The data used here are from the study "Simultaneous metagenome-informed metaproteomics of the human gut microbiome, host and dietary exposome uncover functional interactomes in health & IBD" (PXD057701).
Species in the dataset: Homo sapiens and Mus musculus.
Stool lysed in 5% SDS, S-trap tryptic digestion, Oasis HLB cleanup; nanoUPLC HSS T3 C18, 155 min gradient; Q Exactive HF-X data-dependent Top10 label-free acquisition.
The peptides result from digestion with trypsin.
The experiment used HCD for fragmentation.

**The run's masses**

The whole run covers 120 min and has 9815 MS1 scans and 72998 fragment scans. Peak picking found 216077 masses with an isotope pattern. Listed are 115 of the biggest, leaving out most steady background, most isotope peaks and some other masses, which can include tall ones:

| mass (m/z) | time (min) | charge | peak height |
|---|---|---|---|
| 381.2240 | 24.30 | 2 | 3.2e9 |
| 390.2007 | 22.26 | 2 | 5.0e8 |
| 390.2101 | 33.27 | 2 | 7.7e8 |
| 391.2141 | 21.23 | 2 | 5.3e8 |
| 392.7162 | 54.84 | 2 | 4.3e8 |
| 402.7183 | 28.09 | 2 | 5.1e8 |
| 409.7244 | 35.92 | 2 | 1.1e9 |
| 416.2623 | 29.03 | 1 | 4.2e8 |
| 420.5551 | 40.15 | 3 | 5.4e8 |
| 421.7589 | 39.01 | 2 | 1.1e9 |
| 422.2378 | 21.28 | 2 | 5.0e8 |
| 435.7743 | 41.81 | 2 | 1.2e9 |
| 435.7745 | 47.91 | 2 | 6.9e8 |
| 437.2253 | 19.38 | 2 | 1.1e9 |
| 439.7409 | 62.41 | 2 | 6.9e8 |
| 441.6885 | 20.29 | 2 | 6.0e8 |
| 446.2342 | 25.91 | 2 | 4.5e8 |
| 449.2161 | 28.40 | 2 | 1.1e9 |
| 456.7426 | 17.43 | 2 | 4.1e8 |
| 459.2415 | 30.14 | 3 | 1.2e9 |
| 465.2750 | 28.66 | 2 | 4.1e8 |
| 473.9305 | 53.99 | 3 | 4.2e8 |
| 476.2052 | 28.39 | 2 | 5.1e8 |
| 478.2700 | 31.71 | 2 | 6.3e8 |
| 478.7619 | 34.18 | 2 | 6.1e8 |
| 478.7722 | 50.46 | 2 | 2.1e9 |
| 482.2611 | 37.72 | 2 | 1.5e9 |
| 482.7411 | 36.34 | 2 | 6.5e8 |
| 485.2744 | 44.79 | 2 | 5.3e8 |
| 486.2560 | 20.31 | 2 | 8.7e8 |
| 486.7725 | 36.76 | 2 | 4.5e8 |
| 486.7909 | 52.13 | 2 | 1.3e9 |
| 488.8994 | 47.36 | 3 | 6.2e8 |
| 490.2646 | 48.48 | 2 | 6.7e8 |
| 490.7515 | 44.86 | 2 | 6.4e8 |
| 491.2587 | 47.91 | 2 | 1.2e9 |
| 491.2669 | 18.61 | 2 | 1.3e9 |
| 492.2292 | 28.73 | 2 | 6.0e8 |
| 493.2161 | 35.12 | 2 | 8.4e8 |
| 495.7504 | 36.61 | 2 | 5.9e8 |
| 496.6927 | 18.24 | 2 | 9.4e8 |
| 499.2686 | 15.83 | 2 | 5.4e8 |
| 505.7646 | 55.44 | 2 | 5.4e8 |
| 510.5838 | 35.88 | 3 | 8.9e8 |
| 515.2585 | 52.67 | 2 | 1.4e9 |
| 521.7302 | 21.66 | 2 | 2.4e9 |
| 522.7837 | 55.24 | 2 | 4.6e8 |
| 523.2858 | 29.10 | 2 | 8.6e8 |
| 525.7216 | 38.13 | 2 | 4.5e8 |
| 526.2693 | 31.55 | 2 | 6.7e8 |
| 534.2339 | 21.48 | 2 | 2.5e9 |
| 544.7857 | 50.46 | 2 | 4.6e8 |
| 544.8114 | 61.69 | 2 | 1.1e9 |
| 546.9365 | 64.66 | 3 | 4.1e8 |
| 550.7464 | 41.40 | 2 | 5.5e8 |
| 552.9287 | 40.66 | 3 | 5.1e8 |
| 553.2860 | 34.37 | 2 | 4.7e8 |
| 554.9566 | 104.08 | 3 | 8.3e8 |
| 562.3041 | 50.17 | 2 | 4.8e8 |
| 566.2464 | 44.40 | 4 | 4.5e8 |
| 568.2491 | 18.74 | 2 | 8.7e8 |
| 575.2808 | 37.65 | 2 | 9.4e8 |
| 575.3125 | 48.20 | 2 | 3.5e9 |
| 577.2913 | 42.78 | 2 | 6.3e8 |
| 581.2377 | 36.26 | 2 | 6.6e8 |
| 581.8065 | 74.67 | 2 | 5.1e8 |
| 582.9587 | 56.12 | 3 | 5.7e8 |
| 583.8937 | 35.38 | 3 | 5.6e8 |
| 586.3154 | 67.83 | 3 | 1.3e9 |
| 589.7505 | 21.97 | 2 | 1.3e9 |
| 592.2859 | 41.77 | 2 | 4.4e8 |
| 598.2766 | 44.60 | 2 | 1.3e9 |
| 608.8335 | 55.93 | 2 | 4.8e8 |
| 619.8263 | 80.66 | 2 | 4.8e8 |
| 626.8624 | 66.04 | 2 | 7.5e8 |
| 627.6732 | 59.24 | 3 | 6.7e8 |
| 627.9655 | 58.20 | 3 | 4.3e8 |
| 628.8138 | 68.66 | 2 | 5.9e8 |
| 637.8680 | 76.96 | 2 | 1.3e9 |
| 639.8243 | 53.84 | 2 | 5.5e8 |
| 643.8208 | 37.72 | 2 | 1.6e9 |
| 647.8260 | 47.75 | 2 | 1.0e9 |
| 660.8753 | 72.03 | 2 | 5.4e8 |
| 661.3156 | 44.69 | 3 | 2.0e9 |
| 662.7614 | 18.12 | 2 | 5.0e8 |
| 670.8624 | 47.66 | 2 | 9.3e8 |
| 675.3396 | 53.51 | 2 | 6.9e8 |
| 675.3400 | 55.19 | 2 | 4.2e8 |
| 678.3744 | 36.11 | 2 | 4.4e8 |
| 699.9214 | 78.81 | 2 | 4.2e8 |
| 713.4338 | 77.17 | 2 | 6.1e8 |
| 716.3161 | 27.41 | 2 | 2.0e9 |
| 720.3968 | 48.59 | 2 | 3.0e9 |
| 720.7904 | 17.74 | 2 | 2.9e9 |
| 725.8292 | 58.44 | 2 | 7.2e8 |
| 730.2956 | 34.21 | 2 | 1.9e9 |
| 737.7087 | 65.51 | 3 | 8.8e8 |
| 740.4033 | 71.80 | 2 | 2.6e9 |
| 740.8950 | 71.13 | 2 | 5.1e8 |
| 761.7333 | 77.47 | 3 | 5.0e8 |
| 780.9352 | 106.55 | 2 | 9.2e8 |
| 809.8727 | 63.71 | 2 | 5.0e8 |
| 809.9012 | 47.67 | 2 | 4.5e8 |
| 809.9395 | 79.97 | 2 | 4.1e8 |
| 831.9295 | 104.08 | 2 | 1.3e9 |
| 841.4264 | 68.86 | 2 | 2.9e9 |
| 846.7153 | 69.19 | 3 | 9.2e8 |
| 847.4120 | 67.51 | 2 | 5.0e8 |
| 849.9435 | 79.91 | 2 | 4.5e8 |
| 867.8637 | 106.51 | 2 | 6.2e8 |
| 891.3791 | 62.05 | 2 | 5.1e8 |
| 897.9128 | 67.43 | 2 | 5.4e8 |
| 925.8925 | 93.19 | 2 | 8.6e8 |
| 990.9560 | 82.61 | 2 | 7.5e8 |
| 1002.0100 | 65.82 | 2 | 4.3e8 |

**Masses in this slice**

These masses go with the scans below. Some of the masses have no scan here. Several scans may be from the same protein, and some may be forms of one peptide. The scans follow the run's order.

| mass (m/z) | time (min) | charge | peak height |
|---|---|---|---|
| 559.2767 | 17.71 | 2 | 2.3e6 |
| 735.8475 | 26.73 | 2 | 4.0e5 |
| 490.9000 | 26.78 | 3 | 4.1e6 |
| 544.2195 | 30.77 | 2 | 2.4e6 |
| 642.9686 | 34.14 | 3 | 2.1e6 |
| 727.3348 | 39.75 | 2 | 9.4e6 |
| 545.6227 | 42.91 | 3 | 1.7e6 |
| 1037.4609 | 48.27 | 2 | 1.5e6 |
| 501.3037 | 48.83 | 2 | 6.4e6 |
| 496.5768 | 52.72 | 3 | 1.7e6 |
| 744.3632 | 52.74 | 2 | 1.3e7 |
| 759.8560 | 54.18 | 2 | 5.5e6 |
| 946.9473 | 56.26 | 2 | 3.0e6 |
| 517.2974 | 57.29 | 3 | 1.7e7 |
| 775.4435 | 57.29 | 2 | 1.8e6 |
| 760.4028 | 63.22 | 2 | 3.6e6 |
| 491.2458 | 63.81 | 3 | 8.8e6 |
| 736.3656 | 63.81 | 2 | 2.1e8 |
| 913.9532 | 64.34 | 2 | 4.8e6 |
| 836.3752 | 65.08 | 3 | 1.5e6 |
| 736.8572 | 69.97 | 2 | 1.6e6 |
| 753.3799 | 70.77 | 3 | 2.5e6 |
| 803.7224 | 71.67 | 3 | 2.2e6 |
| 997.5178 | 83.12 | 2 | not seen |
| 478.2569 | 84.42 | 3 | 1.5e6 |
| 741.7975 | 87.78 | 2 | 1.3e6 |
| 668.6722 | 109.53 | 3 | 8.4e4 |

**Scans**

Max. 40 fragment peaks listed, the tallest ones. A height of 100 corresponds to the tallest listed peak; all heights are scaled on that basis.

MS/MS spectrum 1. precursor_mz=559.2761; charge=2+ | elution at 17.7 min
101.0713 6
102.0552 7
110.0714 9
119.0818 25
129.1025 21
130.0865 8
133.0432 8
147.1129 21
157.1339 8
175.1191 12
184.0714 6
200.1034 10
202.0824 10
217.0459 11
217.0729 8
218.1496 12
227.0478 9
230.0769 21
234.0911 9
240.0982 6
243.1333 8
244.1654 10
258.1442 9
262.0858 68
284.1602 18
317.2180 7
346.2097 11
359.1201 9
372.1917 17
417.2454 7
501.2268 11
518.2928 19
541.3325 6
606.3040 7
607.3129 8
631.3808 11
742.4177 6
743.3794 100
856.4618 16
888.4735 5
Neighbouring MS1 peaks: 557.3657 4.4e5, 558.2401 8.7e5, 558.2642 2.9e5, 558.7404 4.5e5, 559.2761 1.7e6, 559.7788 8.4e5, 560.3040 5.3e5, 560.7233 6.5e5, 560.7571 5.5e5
Peaks accounted for: y1 +R (175.1191) | y6 (743.3794) | y6++ (372.1917) | y7 +I (856.4618) | b2 +TC[Carbamidomethyl] (262.0858) | a2 (234.0911) | imm(Q) (101.0713) | imm(C(cam)) (133.0432)
ID: TC[Carbamidomethyl]IPQNQTR (90%)
From: Mucin-2 (Muc2, Q80Z19, Mus musculus)

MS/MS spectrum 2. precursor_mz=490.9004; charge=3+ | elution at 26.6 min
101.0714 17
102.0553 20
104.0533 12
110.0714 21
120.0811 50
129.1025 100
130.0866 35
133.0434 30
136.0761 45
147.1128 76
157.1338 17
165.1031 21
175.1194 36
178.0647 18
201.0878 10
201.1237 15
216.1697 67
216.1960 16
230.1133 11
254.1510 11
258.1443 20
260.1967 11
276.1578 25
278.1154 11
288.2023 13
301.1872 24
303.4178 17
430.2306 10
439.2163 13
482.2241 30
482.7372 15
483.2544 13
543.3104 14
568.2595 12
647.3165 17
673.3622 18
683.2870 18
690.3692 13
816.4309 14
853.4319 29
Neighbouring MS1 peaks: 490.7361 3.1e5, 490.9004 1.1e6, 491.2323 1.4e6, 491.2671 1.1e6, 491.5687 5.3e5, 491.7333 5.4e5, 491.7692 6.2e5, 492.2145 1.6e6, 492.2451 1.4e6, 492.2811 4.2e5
Peaks accounted for: y1 +K (147.1128) | y3 +GP (301.1872) | y4 +E (430.2306) | y5 +I (543.3104) | y7 +C[Carbamidomethyl]I (816.4309) | y1-H2O (129.1025) | y1-NH3 (130.0866) | y11-NH3++ (647.3165) | a1 (133.0434) | imm(Q) (101.0714) | imm(E) (102.0553) | imm(H) (110.0714)
ID: C[Carbamidomethyl]QQTHC[Carbamidomethyl]IIEGPK (90%)
From: Mucin-2 (Muc2, Q80Z19, Mus musculus)

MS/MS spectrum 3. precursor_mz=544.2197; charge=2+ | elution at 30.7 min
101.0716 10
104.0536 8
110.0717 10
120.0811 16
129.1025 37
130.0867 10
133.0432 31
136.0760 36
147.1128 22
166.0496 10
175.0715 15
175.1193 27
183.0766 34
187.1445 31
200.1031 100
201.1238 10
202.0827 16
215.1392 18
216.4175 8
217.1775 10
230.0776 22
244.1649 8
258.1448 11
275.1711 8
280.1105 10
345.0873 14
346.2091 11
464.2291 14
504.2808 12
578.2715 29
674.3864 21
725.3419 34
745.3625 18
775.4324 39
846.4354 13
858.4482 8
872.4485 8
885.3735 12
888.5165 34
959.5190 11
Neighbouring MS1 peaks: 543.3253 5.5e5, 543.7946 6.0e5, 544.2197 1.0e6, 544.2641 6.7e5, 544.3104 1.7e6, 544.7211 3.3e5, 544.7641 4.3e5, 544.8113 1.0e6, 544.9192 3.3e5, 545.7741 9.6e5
Peaks accounted for: y1 +R (175.1193) | y4 +SAM (464.2291) | y5 +N (578.2715) | y6 +F (725.3419) | y7 +C[Carbamidomethyl] (885.3735) | b3-H2O (345.0873) | a2 (175.0715) | imm(M) (104.0536) | imm(F) (120.0811) | imm(C(cam)) (133.0432)
ID: DSC[Carbamidomethyl]FNSAMR (99%)
From: Interleukin-1 receptor accessory protein (Il1rap, Q61730, Mus musculus)

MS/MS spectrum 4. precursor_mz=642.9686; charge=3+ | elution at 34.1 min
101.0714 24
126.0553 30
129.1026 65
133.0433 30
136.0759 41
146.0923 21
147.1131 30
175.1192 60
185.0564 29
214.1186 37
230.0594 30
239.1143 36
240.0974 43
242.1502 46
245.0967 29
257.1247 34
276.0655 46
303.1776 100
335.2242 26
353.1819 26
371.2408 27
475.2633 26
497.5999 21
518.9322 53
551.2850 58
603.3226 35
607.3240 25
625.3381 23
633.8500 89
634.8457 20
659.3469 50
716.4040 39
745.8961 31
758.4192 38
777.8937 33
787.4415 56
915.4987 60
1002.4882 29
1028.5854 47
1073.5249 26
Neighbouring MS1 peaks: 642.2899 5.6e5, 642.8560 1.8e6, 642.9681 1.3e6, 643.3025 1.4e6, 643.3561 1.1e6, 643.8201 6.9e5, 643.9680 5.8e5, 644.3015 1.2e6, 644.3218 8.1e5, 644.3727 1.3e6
Peaks accounted for: y1 +R (175.1192) | y3 +PV (371.2408) | y6++ +GLK (335.2242) | y11++ (607.3240) | y14++ +PPM[Oxidation] (777.8937) | y14+++ (518.9322) | y15+++ +P (551.2850) | b2 +C[Carbamidomethyl]D (276.0655) | y14-CH4SO++ (745.8961) | a1 (133.0433)
ID: C[Carbamidomethyl]DPPPM[Oxidation]PTC[Carbamidomethyl]AN[Deamidated]GLKPVR (70%)
From: Mucin-2 (Muc2, Q80Z19, Mus musculus), if the peptide is right

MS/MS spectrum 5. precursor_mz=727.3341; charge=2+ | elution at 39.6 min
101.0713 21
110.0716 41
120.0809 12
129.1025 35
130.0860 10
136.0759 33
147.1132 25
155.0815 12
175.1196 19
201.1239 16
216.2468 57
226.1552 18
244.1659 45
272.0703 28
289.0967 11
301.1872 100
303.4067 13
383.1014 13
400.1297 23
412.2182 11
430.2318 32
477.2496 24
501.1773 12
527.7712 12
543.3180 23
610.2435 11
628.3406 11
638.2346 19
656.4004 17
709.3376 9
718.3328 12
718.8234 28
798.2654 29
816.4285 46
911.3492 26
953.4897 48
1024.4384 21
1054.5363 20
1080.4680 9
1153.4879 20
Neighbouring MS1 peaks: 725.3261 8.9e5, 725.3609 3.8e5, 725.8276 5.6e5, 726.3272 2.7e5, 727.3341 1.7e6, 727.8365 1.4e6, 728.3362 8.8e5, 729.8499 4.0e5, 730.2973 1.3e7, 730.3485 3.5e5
Relative to scan 2, the neutral mass is about 17.03 Da lighter. Shared peaks include that scan's y1, y3, y4, y5 and y7.
Peaks accounted for: y1 +K (147.1132) | y2 +P (244.1659) | y3 +G (301.1872) | y4 +E (430.2318) | y5 +I (543.3180) | y6 +I (656.4004) | y7 +C[Carbamidomethyl] (816.4285) | y8 +H (953.4897) | y8++ (477.2496) | y9 +T (1054.5363) | y9++ (527.7712) | b2 +C[Carbamidomethyl]Q (289.0967) | b3 +Q[Ammonia-loss] (400.1297) | b4 +T (501.1773) | b5 +H (638.2346) | b6 +C[Carbamidomethyl] (798.2654) | b7 +I (911.3492) | b8 +I (1024.4384) | b9 +E (1153.4879) | y1-H2O (129.1025) | y1-NH3 (130.0860) | y2-H2O (226.1552) | y4-H2O (412.2182) | b2-NH3 (272.0703) | b3-NH3 (383.1014) | a5 (610.2435) | precursor-H2O++ (718.3328) | precursor-NH3++ (718.8234) | internal-GP (155.0815) | imm(Q) (101.0713) | imm(H) (110.0716)
ID: C[Carbamidomethyl]QQ[Ammonia-loss]THC[Carbamidomethyl]IIEGPK (70%); C[Carbamidomethyl]Q[Ammonia-loss]QTHC[Carbamidomethyl]IIEGPK (5%)
From: Mucin-2 (Muc2, Q80Z19, Mus musculus), if the peptide is right

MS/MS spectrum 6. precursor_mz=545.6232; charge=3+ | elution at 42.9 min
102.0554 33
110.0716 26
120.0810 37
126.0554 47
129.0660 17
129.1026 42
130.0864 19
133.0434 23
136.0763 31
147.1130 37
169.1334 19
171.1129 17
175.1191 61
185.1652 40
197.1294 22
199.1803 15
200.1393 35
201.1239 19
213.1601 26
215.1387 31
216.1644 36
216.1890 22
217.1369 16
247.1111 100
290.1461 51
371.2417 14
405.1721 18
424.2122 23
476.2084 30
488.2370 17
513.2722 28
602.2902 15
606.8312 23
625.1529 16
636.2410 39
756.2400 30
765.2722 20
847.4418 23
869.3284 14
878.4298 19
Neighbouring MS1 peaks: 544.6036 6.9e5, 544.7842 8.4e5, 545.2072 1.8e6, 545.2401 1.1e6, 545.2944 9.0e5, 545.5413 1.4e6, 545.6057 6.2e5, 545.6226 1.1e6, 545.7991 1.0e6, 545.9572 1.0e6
Peaks accounted for: y1 +R (175.1191) | y3 +PV (371.2417) | y11++ (606.8312) | y14+++ +PPM (513.2722) | imm(C(cam)) (133.0434)
ID: PPPMPTC[Carbamidomethyl]ANGLKPVR (35%)
From: Mucin-2 (Muc2, Q80Z19, Mus musculus), if the peptide is right

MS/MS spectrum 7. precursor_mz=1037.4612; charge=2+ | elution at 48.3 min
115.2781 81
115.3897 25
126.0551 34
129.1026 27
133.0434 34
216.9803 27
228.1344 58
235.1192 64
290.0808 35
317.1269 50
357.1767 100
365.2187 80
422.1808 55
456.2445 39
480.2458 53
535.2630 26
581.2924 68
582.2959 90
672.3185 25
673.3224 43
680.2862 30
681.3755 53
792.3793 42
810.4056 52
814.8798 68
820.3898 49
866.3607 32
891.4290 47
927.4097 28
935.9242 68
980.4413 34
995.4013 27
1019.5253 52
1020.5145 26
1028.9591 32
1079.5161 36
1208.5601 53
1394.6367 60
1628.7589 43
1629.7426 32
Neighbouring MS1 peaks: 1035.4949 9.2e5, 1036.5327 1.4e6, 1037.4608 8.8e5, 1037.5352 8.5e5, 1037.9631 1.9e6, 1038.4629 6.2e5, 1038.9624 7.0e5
Peaks accounted for: y3 +SC[Carbamidomethyl]R (422.1808) | y4 +I (535.2630) | y6 +QN[HexNAc] (980.4413) | y7 +V (1079.5161) | y8 +E (1208.5601) | y9 +W (1394.6367) | y11 +PH (1628.7589) | y11++ (814.8798) | b3 +GVC[Carbamidomethyl] (317.1269) | b6 +EPH (680.2862) | b7 +W (866.3607) | b8 +E (995.4013) | a2 (129.1026) | precursor-NH3++ (1028.9591) | internal-EVQ (357.1767) | imm(C(cam)) (133.0434)
ID: GVC[Carbamidomethyl]EPHWEVQN[HexNAc]ISC[Carbamidomethyl]R (85%)
From: Mucin-2 (Muc2, Q80Z19, Mus musculus)

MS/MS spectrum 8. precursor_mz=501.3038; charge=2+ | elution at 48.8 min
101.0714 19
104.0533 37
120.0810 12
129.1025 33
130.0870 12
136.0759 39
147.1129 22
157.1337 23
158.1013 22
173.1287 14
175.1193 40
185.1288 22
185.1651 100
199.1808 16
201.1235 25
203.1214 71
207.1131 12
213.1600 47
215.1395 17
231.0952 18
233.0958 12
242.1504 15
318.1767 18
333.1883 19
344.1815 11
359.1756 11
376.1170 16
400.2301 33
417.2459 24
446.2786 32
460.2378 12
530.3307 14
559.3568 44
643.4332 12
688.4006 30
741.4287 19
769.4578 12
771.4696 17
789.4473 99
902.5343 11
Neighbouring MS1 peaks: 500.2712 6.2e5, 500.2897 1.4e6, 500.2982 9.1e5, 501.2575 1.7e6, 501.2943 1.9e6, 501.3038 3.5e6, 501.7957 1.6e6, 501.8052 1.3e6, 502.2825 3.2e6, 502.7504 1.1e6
Peaks accounted for: y1 +R (175.1193) | y3 +AS (333.1883) | y5 +II (559.3568) | y6 +E (688.4006) | y7 +T (789.4473) | y8 +L (902.5343) | b2 +VL (213.1600) | a2 (185.1651) | internal-LTE (344.1815)
ID: VLTEIIASR (98%)
From: Annexin A5 (Anxa5, P48036, Mus musculus)

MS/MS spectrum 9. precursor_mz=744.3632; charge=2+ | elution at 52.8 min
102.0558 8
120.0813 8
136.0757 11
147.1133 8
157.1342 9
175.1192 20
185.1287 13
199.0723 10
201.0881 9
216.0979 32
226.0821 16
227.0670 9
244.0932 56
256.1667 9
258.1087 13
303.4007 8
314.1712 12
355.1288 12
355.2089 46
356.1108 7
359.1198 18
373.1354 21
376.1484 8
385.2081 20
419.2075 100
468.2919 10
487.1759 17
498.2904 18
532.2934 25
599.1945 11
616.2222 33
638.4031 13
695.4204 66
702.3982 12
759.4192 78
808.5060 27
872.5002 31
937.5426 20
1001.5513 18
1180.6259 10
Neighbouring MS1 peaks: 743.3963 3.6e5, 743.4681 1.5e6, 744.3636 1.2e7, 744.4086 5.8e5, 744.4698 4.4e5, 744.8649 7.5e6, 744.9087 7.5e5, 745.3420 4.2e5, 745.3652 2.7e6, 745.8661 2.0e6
Peaks accounted for: y1 +R (175.1192) | y3 +PM[Oxidation] (419.2075) | y4 +I (532.2934) | y6 +GI (702.3982) | y7 +G (759.4192) | y8 +I (872.5002) | y9 +E (1001.5513) | b2 +NE (244.0932) | b3 +D (359.1198) | b4 +Q (487.1759) | b5 +E (616.2222) | y3-CH4SO (355.2089) | y4-CH4SO (468.2919) | y6-CH4SO (638.4031) | y7-CH4SO (695.4204) | y8-CH4SO (808.5060) | y9-CH4SO (937.5426) | y11-CH4SO (1180.6259) | b2-H2O (226.0821) | b2-NH3 (227.0670) | b5-NH3 (599.1945) | a2 (216.0979) | internal-QE (258.1087) | internal-EDQ (373.1354) | imm(E) (102.0558)
ID: NEDQEIGGIIPM[Oxidation]R (99%)
From: Mucin-2 (Muc2, Q80Z19, Mus musculus)

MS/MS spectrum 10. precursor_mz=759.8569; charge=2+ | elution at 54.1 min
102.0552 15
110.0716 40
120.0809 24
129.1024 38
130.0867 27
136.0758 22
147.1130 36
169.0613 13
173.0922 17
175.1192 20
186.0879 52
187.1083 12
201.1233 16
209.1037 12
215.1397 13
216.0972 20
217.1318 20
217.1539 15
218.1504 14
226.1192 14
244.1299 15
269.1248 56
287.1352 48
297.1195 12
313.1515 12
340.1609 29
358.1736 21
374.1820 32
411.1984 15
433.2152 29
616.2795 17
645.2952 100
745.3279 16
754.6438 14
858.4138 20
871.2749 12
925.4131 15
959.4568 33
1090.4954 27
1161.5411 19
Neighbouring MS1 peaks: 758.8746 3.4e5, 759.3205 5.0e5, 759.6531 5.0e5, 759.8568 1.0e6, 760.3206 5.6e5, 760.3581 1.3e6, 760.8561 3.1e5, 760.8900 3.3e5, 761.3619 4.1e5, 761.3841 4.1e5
Peaks accounted for: y3 +HAF (374.1820) | y5 +NQ (616.2795) | y6 +E (745.3279) | y7 +L (858.4138) | y8 +T (959.4568) | y9 +M (1090.4954) | y10 +A (1161.5411) | b2 +AN (186.0879) | b3 +T (287.1352) | b4 +A (358.1736) | b2-NH3 (169.0613) | b3-H2O (269.1248) | b4-H2O (340.1609) | b5-H2O (411.1984) | internal-TA (173.0922) | internal-HA (209.1037) | internal-TL (215.1397) | internal-NT (216.0972) | internal-TAA-H2O (226.1192) | internal-TAA (244.1299) | imm(E) (102.0552) | imm(H) (110.0716) | imm(F) (120.0809)
ID: ANTAAMTLENQHAF (99%)
From: Meprin A subunit beta (Mep1b, Q61847, Mus musculus)

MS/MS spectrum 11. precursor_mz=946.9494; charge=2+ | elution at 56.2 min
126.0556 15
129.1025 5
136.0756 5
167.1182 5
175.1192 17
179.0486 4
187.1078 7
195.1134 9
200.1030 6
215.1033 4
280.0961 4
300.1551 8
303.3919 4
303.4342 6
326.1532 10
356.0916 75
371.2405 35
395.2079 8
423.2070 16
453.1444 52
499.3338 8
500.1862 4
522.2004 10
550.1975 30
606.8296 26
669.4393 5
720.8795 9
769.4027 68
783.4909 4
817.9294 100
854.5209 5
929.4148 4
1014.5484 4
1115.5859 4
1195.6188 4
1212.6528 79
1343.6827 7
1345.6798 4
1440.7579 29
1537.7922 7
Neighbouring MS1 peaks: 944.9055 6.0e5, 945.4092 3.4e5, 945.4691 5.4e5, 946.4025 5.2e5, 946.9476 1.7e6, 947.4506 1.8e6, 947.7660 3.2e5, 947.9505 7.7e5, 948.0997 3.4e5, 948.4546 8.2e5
Peaks accounted for: y1 +R (175.1192) | y3 +PV (371.2405) | y4 +K (499.3338) | y6 +GL (669.4393) | y7 +N (783.4909) | y8 +A (854.5209) | y9 +C[Carbamidomethyl] (1014.5484) | y11 +PT (1212.6528) | y11++ (606.8296) | y12 +M (1343.6827) | y13 +P (1440.7579) | y13++ (720.8795) | y14 +P (1537.7922) | y14++ (769.4027) | y15++ +P (817.9294) | b3 +C[Pyro-carbamidomethyl]DP (356.0916) | b4 +P (453.1444) | b5 +P (550.1975) | y11-NH3 (1195.6188) | a5 (522.2004) | internal-PP-CO (167.1182) | internal-PP (195.1134) | internal-PPM (326.1532) | internal-PPPM (423.2070)
ID: C[Pyro-carbamidomethyl]DPPPMPTC[Carbamidomethyl]ANGLKPVR (75%)
From: Mucin-2 (Muc2, Q80Z19, Mus musculus), if the peptide is right

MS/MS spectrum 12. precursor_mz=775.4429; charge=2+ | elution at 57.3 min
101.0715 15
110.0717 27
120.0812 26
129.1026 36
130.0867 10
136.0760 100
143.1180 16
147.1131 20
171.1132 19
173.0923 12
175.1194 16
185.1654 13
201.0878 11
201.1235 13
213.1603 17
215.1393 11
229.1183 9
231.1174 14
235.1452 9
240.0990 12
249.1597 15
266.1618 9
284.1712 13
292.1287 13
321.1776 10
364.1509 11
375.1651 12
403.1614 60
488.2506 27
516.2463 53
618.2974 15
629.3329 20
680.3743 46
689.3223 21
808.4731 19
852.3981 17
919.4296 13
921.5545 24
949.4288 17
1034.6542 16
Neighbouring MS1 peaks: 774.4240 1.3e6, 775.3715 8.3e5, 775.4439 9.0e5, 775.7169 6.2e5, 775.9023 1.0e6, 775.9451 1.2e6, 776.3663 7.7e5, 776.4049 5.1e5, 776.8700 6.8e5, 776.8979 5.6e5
Peaks accounted for: y1 +K (147.1131) | y2 +H (284.1712) | y6 (680.3743) | y7 +K (808.4731) | y8 +L (921.5545) | b2 +[Gln->pyro-Glu]-QQ (240.0990) | b3 +Y (403.1614) | b4 +I (516.2463) | b5 +I (629.3329) | y1-H2O (129.1026) | y1-NH3 (130.0867) | y2-H2O (266.1618) | a3 (375.1651) | a4 (488.2506) | internal-QY (292.1287) | imm(Q) (101.0715) | imm(H) (110.0717) | imm(Y) (136.0760)
ID: [Gln->pyro-Glu]-QQYIILKPGEIHK (99%)
From: Mucin-2 (Muc2, Q80Z19, Mus musculus)

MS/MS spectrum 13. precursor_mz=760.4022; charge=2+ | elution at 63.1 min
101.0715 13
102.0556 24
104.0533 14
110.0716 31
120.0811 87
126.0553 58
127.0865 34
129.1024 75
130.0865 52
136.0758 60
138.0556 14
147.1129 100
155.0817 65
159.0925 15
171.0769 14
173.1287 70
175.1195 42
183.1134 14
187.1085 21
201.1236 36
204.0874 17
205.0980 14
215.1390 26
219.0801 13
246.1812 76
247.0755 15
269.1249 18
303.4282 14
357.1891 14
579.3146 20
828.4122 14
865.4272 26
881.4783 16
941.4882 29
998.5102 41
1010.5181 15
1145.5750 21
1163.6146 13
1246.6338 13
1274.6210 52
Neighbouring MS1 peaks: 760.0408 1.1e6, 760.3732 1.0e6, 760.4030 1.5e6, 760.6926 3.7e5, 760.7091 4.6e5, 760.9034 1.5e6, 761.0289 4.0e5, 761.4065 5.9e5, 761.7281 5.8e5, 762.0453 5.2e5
Peaks accounted for: y1 +K (147.1129) | y2 +V (246.1812) | y5 +GFE (579.3146) | y10 (1163.6146) | b3 +AER (357.1891) | b7 (828.4122) | b8 +L (941.4882) | b9 +G (998.5102) | b10 +F (1145.5750) | b11 +E (1274.6210) | y1-H2O (129.1024) | y1-NH3 (130.0865) | a11 (1246.6338) | imm(E) (102.0556) | imm(F) (120.0811)
ID: AERPTC[Carbamidomethyl]LLGFEVK (99%)
From: Mucin-2 (Muc2, Q80Z19, Mus musculus)

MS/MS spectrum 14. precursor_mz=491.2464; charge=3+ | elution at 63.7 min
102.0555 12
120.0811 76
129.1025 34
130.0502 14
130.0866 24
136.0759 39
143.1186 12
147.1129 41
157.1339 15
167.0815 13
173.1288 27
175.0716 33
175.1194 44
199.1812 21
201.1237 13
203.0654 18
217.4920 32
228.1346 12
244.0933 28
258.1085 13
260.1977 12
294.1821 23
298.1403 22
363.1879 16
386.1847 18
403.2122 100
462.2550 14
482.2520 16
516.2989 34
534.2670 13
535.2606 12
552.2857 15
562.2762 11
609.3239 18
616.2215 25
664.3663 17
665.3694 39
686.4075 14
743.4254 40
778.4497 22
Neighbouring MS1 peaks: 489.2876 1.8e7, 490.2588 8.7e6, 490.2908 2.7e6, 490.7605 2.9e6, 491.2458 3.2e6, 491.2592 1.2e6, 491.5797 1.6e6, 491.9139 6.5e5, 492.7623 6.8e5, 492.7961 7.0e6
Relative to scan 9, this peptide measures about 15.99 Da lighter. The peaks in common include scan 9's b2, b5 and y1. Shifted by that mass: that scan's y3 to 403.2122, y4 to 516.2989, y6 to 686.4075, y7 to 743.4254.
Peaks accounted for: y1 +R (175.1194) | y3 +PM (403.2122) | y4 +I (516.2989) | y6 +GI (686.4075) | y7 +G (743.4254) | b2 +NE (244.0933) | b5 +DQE (616.2215) | y3-NH3 (386.1847) | internal-IGG (228.1346) | imm(E) (102.0555)
ID: NEDQEIGGIIPMR (99%)
From: Mucin-2 (Muc2, Q80Z19, Mus musculus)

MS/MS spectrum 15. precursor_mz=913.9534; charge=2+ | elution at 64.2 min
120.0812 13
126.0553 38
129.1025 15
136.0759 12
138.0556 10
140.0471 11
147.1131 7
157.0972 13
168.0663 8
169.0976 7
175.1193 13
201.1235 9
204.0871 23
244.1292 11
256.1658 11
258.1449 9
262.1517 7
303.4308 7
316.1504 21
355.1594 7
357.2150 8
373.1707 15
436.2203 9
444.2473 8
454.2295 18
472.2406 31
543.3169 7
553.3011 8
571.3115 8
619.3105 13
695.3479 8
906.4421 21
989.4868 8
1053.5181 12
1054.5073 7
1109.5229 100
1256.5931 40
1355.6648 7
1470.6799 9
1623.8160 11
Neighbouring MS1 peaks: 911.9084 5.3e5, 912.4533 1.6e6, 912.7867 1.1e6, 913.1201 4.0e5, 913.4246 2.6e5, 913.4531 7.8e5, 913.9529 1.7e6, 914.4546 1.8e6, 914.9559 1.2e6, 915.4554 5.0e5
Peaks accounted for: y1 +R (175.1193) | y2 +S (262.1517) | y6 (695.3479) | y8 +PN[HexNAc] (1109.5229) | y9 +F (1256.5931) | y10 +V (1355.6648) | y11 +D (1470.6799) | b2 +VG (157.0972) | b3 +V (256.1658) | b4 +T (357.2150) | b5 +D (472.2406) | b6 +V (571.3115) | b5-H2O (454.2295) | b6-H2O (553.3011) | a2 (129.1025) | a5 (444.2473) | a6 (543.3169) | internal-VT (201.1235) | internal-GVT (258.1449) | internal-VTD (316.1504) | internal-GVTD (373.1707) | imm(F) (120.0812)
ID: VGVTDVFPN[HexNAc]GTQFSR (85%)
From: Meprin A subunit beta (Mep1b, Q61847, Mus musculus)

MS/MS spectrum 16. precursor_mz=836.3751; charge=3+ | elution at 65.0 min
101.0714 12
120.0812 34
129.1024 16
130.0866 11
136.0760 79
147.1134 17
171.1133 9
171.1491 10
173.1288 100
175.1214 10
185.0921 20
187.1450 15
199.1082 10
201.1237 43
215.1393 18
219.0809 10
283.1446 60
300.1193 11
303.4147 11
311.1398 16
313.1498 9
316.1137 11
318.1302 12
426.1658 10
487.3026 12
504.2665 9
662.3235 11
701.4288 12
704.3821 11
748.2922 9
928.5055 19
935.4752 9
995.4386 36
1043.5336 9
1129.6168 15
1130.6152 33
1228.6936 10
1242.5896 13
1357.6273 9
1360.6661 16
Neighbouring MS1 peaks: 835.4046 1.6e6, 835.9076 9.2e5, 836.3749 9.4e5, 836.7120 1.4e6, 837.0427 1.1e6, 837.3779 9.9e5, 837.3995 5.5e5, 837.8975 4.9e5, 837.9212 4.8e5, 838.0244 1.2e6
Peaks accounted for: y1 +K (147.1134) | y4 +RPS (487.3026) | y7 +FWD (935.4752) | y10 +GSY (1242.5896) | y11 +N[Deamidated] (1357.6273) | y17++ (995.4386) | b2 +SI (201.1237) | y1-H2O (129.1024) | y1-NH3 (130.0866) | a2 (173.1288) | internal-PT-CO (171.1133) | internal-PS (185.0921) | internal-IT-CO (187.1450) | internal-PT (199.1082) | internal-IT (215.1393) | internal-YF-CO (283.1446) | internal-TTD-H2O (300.1193) | internal-YF (311.1398) | internal-TTD (318.1302) | imm(F) (120.0812) | imm(Y) (136.0760)
ID: SITTDPTMTSDN[Deamidated]GSYFWDRPSK (90%)
From: Meprin A subunit beta (Mep1b, Q61847, Mus musculus)

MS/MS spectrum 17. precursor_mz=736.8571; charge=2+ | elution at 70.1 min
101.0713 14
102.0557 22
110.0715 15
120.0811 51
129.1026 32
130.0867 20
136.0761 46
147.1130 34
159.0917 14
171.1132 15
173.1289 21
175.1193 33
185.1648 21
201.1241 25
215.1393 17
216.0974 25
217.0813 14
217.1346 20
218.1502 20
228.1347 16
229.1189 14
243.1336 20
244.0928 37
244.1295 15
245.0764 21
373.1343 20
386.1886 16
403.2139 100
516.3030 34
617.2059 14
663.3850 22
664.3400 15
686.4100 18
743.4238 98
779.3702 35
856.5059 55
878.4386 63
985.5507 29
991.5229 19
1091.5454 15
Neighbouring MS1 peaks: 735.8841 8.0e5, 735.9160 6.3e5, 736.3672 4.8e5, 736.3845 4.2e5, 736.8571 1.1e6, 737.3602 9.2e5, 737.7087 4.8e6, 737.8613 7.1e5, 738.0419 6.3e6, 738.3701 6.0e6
Compared with scan 14, the neutral mass is about 0.98 Da heavier. Recurring here: that scan's y1, y3, y4, y6 and y7. Shifted by that mass: that scan's b2 to 245.0764, b5 to 617.2059.
Peaks accounted for: y1 +R (175.1193) | y3 +PM (403.2139) | y4 +I (516.3030) | y6 +GI (686.4100) | y7 +G (743.4238) | y8 +I (856.5059) | y9 +E (985.5507) | b2 +N[Deamidated]E (245.0764) | b5 +DQE (617.2059) | y3-NH3 (386.1886) | a2 (217.0813) | internal-IGG (228.1347) | internal-EDQ (373.1343) | imm(Q) (101.0713) | imm(E) (102.0557)
ID: N[Deamidated]EDQEIGGIIPMR (90%); NEDQ[Deamidated]EIGGIIPMR (5%)
From: Mucin-2 (Muc2, Q80Z19, Mus musculus)

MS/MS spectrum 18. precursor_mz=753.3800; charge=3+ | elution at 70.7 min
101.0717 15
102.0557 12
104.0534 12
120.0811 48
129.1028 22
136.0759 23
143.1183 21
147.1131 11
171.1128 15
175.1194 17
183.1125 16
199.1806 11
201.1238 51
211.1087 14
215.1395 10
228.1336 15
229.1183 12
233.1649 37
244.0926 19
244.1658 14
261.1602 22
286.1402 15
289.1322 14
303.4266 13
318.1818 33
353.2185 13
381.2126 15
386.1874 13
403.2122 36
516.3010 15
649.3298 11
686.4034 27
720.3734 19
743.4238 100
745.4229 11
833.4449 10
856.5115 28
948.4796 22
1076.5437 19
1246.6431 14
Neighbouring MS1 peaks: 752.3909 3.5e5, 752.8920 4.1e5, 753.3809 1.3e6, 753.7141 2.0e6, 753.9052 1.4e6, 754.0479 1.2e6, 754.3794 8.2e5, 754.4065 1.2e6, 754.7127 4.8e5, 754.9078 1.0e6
Compared with scan 17, the neutral mass is about 785.42 Da heavier. Recurring here: scan 17's y1, y3, y4, y6, y7 and y8.
Peaks accounted for: y1 +R (175.1194) | y3 +PM (403.2122) | y4 +I (516.3010) | y6 +GI (686.4034) | y7 +G (743.4238) | y8 +I (856.5115) | b2 +EV (229.1183) | b3 +G (286.1402) | y2-NH3 (289.1322) | y3-NH3 (386.1874) | b2-H2O (211.1087) | b4-H2O (381.2126) | a1 (102.0557) | a2 (201.1238) | internal-GL-CO (143.1183) | internal-GL (171.1128) | internal-IGG (228.1336) | internal-DQ (244.0926) | imm(Q) (101.0717) | imm(M) (104.0534)
ID: EVGLVC[Carbamidomethyl]KN[Deamidated]EDQEIGGIIPMR (60%); EVGLVC[Carbamidomethyl]KNEDQ[Deamidated]EIGGIIPMR (15%); EVGLVC[Carbamidomethyl]KNEDQEIGGIIPMR at M+1 (5%)
From: Mucin-2 (Muc2, Q80Z19, Mus musculus), if the peptide is right

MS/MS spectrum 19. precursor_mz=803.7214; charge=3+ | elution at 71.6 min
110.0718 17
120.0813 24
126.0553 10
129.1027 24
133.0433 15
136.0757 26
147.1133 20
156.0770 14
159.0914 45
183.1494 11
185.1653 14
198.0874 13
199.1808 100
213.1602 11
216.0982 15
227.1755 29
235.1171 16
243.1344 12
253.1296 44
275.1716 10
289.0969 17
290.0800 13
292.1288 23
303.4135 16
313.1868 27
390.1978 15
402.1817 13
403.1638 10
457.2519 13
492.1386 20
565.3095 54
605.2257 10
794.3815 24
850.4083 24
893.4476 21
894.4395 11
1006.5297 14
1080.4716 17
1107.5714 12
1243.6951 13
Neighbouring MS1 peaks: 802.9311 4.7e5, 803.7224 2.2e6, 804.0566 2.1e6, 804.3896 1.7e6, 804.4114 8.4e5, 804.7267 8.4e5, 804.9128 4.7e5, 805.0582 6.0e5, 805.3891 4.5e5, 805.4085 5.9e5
Peaks accounted for: y1 +H (156.0770) | y2 +P (253.1296) | y5 +PSK (565.3095) | y7 +ND (794.3815) | y8 +V (893.4476) | y9 +L (1006.5297) | b2 +II (227.1755) | y2-H2O (235.1171) | a2 (199.1808) | internal-LV-CO (185.1653) | internal-LV (213.1602) | internal-EI (243.1344) | internal-C[Carbamidomethyl]E (290.0800) | internal-PSK (313.1868) | internal-C[Carbamidomethyl]EI (403.1638) | internal-SDC[Carbamidomethyl]E (492.1386) | imm(H) (110.0718) | imm(C(cam)) (133.0433) | imm(W) (159.0914)
ID: IISDC[Carbamidomethyl]EIAADEWLVNDPSKPH (90%)
From: Mucin-2 (Muc2, Q80Z19, Mus musculus)

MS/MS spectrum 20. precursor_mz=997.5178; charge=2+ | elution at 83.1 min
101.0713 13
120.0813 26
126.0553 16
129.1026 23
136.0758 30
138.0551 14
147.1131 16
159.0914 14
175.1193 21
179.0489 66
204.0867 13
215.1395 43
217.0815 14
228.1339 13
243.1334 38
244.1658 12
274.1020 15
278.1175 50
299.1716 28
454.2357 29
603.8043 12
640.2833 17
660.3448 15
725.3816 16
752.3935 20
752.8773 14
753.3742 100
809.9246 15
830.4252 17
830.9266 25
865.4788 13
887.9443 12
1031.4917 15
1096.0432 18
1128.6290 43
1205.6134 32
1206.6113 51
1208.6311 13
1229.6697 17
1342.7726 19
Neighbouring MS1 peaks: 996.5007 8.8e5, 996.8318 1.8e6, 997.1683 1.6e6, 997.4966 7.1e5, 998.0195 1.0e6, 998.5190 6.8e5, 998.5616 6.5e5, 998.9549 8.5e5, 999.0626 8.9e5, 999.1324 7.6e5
Peaks accounted for: y1 +C[Carbamidomethyl] (179.0489) | y2 +V (278.1175) | b6 (640.2833) | b7 +I (753.3742) | b11 (1206.6113) | b11++ (603.8043) | b12++ +L (660.3448) | b14++ +GQ (752.8773) | a7 (725.3816) | internal-QLG (299.1716) | imm(Q) (101.0713)
ID: AVMHSNIPLDQLGQIVVC[Carbamidomethyl] (90%)
From: Mucin-2 (Muc2, Q80Z19, Mus musculus)

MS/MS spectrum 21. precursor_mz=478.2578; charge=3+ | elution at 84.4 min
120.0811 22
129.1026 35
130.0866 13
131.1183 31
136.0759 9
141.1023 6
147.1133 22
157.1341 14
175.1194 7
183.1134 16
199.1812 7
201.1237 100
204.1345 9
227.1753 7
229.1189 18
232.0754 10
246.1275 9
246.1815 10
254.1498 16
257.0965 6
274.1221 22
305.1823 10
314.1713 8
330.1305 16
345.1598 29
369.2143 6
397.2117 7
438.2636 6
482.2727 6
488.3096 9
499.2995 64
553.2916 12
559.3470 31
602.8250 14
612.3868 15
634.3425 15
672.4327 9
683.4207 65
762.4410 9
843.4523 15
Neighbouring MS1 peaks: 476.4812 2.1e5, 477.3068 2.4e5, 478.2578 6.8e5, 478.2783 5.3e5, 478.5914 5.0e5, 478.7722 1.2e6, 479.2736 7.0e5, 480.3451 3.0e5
Peaks accounted for: y1 +K (147.1133) | y2 +G (204.1345) | y3 +T (305.1823) | y6 +SEL (634.3425) | y7 +K (762.4410) | y8++ +L (438.2636) | y10++ +DD (553.2916) | y11++ +V (602.8250) | b2 +DL (229.1189) | y1-H2O (129.1026) | y1-NH3 (130.0866) | a2 (201.1237) | internal-VDD (330.1305)
ID: DLVDDLKSELTGK (99%)
From: Annexin A5 (Anxa5, P48036, Mus musculus)
Further peaks fit a co-eluting peptide: LC[Carbamidomethyl]AIPNLR/2 at m/z 478.77, with y1 (175.1194) | b2 (274.1221) | b3 (345.1598) | y4 (499.2995) | y5 (612.3868) | y6 (683.4207) | y7 (843.4523)

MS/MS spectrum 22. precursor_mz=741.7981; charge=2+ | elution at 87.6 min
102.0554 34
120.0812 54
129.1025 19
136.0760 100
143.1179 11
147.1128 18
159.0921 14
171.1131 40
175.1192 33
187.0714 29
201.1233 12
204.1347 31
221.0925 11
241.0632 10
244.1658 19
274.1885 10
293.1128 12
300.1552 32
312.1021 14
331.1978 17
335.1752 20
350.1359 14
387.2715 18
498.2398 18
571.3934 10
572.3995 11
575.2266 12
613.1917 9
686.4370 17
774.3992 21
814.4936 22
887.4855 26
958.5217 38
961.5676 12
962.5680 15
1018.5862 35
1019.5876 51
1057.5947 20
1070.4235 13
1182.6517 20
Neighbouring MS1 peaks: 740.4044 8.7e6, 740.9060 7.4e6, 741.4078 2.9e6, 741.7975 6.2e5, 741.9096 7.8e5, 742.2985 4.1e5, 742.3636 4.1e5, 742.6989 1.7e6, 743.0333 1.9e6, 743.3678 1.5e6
Peaks accounted for: y1 +K (147.1128) | y2 +G (204.1347) | y3 +M (335.1752) | y4 +Y (498.2398) | b2 +C[Pyro-carbamidomethyl]P (241.0632) | b3 +A (312.1021) | b6 +GED (613.1917) | y1-H2O (129.1025) | imm(E) (102.0554) | imm(Y) (136.0760) | imm(W) (159.0921)
ID: C[Pyro-carbamidomethyl]PAGEDWWYMGK (75%)
From: Meprin A subunit beta (Mep1b, Q61847, Mus musculus), if the peptide is right

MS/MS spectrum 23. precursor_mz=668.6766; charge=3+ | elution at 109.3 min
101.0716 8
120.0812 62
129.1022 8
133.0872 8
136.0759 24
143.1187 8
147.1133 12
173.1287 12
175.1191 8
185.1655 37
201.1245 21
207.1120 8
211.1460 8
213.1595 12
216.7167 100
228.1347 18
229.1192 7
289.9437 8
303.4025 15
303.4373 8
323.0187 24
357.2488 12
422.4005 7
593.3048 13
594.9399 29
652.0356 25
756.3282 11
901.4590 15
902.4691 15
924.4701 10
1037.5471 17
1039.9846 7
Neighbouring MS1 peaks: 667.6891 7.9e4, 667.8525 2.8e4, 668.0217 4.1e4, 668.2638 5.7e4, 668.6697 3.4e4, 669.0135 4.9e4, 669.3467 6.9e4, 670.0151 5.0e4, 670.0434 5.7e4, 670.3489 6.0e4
Peaks accounted for: none
ID: none found

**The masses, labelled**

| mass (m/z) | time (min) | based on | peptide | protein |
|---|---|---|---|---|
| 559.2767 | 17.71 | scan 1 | TC[Carbamidomethyl]IPQNQTR | Muc2 |
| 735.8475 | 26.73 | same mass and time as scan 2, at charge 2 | C[Carbamidomethyl]QQTHC[Carbamidomethyl]IIEGPK | Muc2 |
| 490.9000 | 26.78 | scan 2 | C[Carbamidomethyl]QQTHC[Carbamidomethyl]IIEGPK | Muc2 |
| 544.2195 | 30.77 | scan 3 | DSC[Carbamidomethyl]FNSAMR | Il1rap |
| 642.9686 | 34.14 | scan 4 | C[Carbamidomethyl]DPPPM[Oxidation]PTC[Carbamidomethyl]AN[Deamidated]GLKPVR (uncertain) | Muc2, if the peptide is right |
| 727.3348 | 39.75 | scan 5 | C[Carbamidomethyl]QQ[Ammonia-loss]THC[Carbamidomethyl]IIEGPK (uncertain) | Muc2, if the peptide is right |
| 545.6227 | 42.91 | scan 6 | PPPMPTC[Carbamidomethyl]ANGLKPVR (only a guess) | Muc2, if the peptide is right |
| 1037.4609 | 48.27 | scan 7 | GVC[Carbamidomethyl]EPHWEVQN[HexNAc]ISC[Carbamidomethyl]R | Muc2 |
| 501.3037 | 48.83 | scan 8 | VLTEIIASR | Anxa5 |
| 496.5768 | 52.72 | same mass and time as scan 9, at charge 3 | NEDQEIGGIIPM[Oxidation]R | Muc2 |
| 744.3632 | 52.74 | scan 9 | NEDQEIGGIIPM[Oxidation]R | Muc2 |
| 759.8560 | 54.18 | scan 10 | ANTAAMTLENQHAF | Mep1b |
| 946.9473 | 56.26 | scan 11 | C[Pyro-carbamidomethyl]DPPPMPTC[Carbamidomethyl]ANGLKPVR (uncertain) | Muc2, if the peptide is right |
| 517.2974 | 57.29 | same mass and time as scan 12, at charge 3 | [Gln->pyro-Glu]-QQYIILKPGEIHK | Muc2 |
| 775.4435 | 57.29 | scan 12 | [Gln->pyro-Glu]-QQYIILKPGEIHK | Muc2 |
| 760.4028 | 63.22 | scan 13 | AERPTC[Carbamidomethyl]LLGFEVK | Muc2 |
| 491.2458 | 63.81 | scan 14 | NEDQEIGGIIPMR | Muc2 |
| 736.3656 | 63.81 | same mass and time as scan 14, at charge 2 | NEDQEIGGIIPMR | Muc2 |
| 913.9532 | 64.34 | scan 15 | VGVTDVFPN[HexNAc]GTQFSR | Mep1b |
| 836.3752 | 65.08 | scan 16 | SITTDPTMTSDN[Deamidated]GSYFWDRPSK | Mep1b |
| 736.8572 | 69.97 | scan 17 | N[Deamidated]EDQEIGGIIPMR (site uncertain) | Muc2 |
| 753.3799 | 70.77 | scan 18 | EVGLVC[Carbamidomethyl]KN[Deamidated]EDQEIGGIIPMR (uncertain) | Muc2, if the peptide is right |
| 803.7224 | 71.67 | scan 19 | IISDC[Carbamidomethyl]EIAADEWLVNDPSKPH | Muc2 |
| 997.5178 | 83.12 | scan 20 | AVMHSNIPLDQLGQIVVC[Carbamidomethyl] | Muc2 |
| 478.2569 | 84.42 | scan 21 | DLVDDLKSELTGK | Anxa5 |
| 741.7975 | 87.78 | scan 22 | C[Pyro-carbamidomethyl]PAGEDWWYMGK (uncertain) | Mep1b, if the peptide is right |
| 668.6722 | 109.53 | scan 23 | no label | - |

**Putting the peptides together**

- Scans 1, 2, 7, 9, 12, 13, 14, 17, 19 and 20: 8 peptides of Mucin-2 (Muc2, Q80Z19, Mus musculus). These scans cover residues 2900-2932, 2942-2954, 4041-4061, 4290-4302, 4386-4410 and 4460-4468 of its 4576 residues. Scans 4, 5, 6, 11 and 18 may belong here too.
- Scans 8 and 21: 2 peptides of Annexin A5 (Anxa5, P48036, Mus musculus). These scans cover residues 62-74 and 107-115 of its 319 residues.
- Scans 10, 15 and 16: 3 peptides of Meprin A subunit beta (Mep1b, Q61847, Mus musculus). These scans cover residues 518-554 and 691-704 of its 704 residues. Scan 22 may belong here too.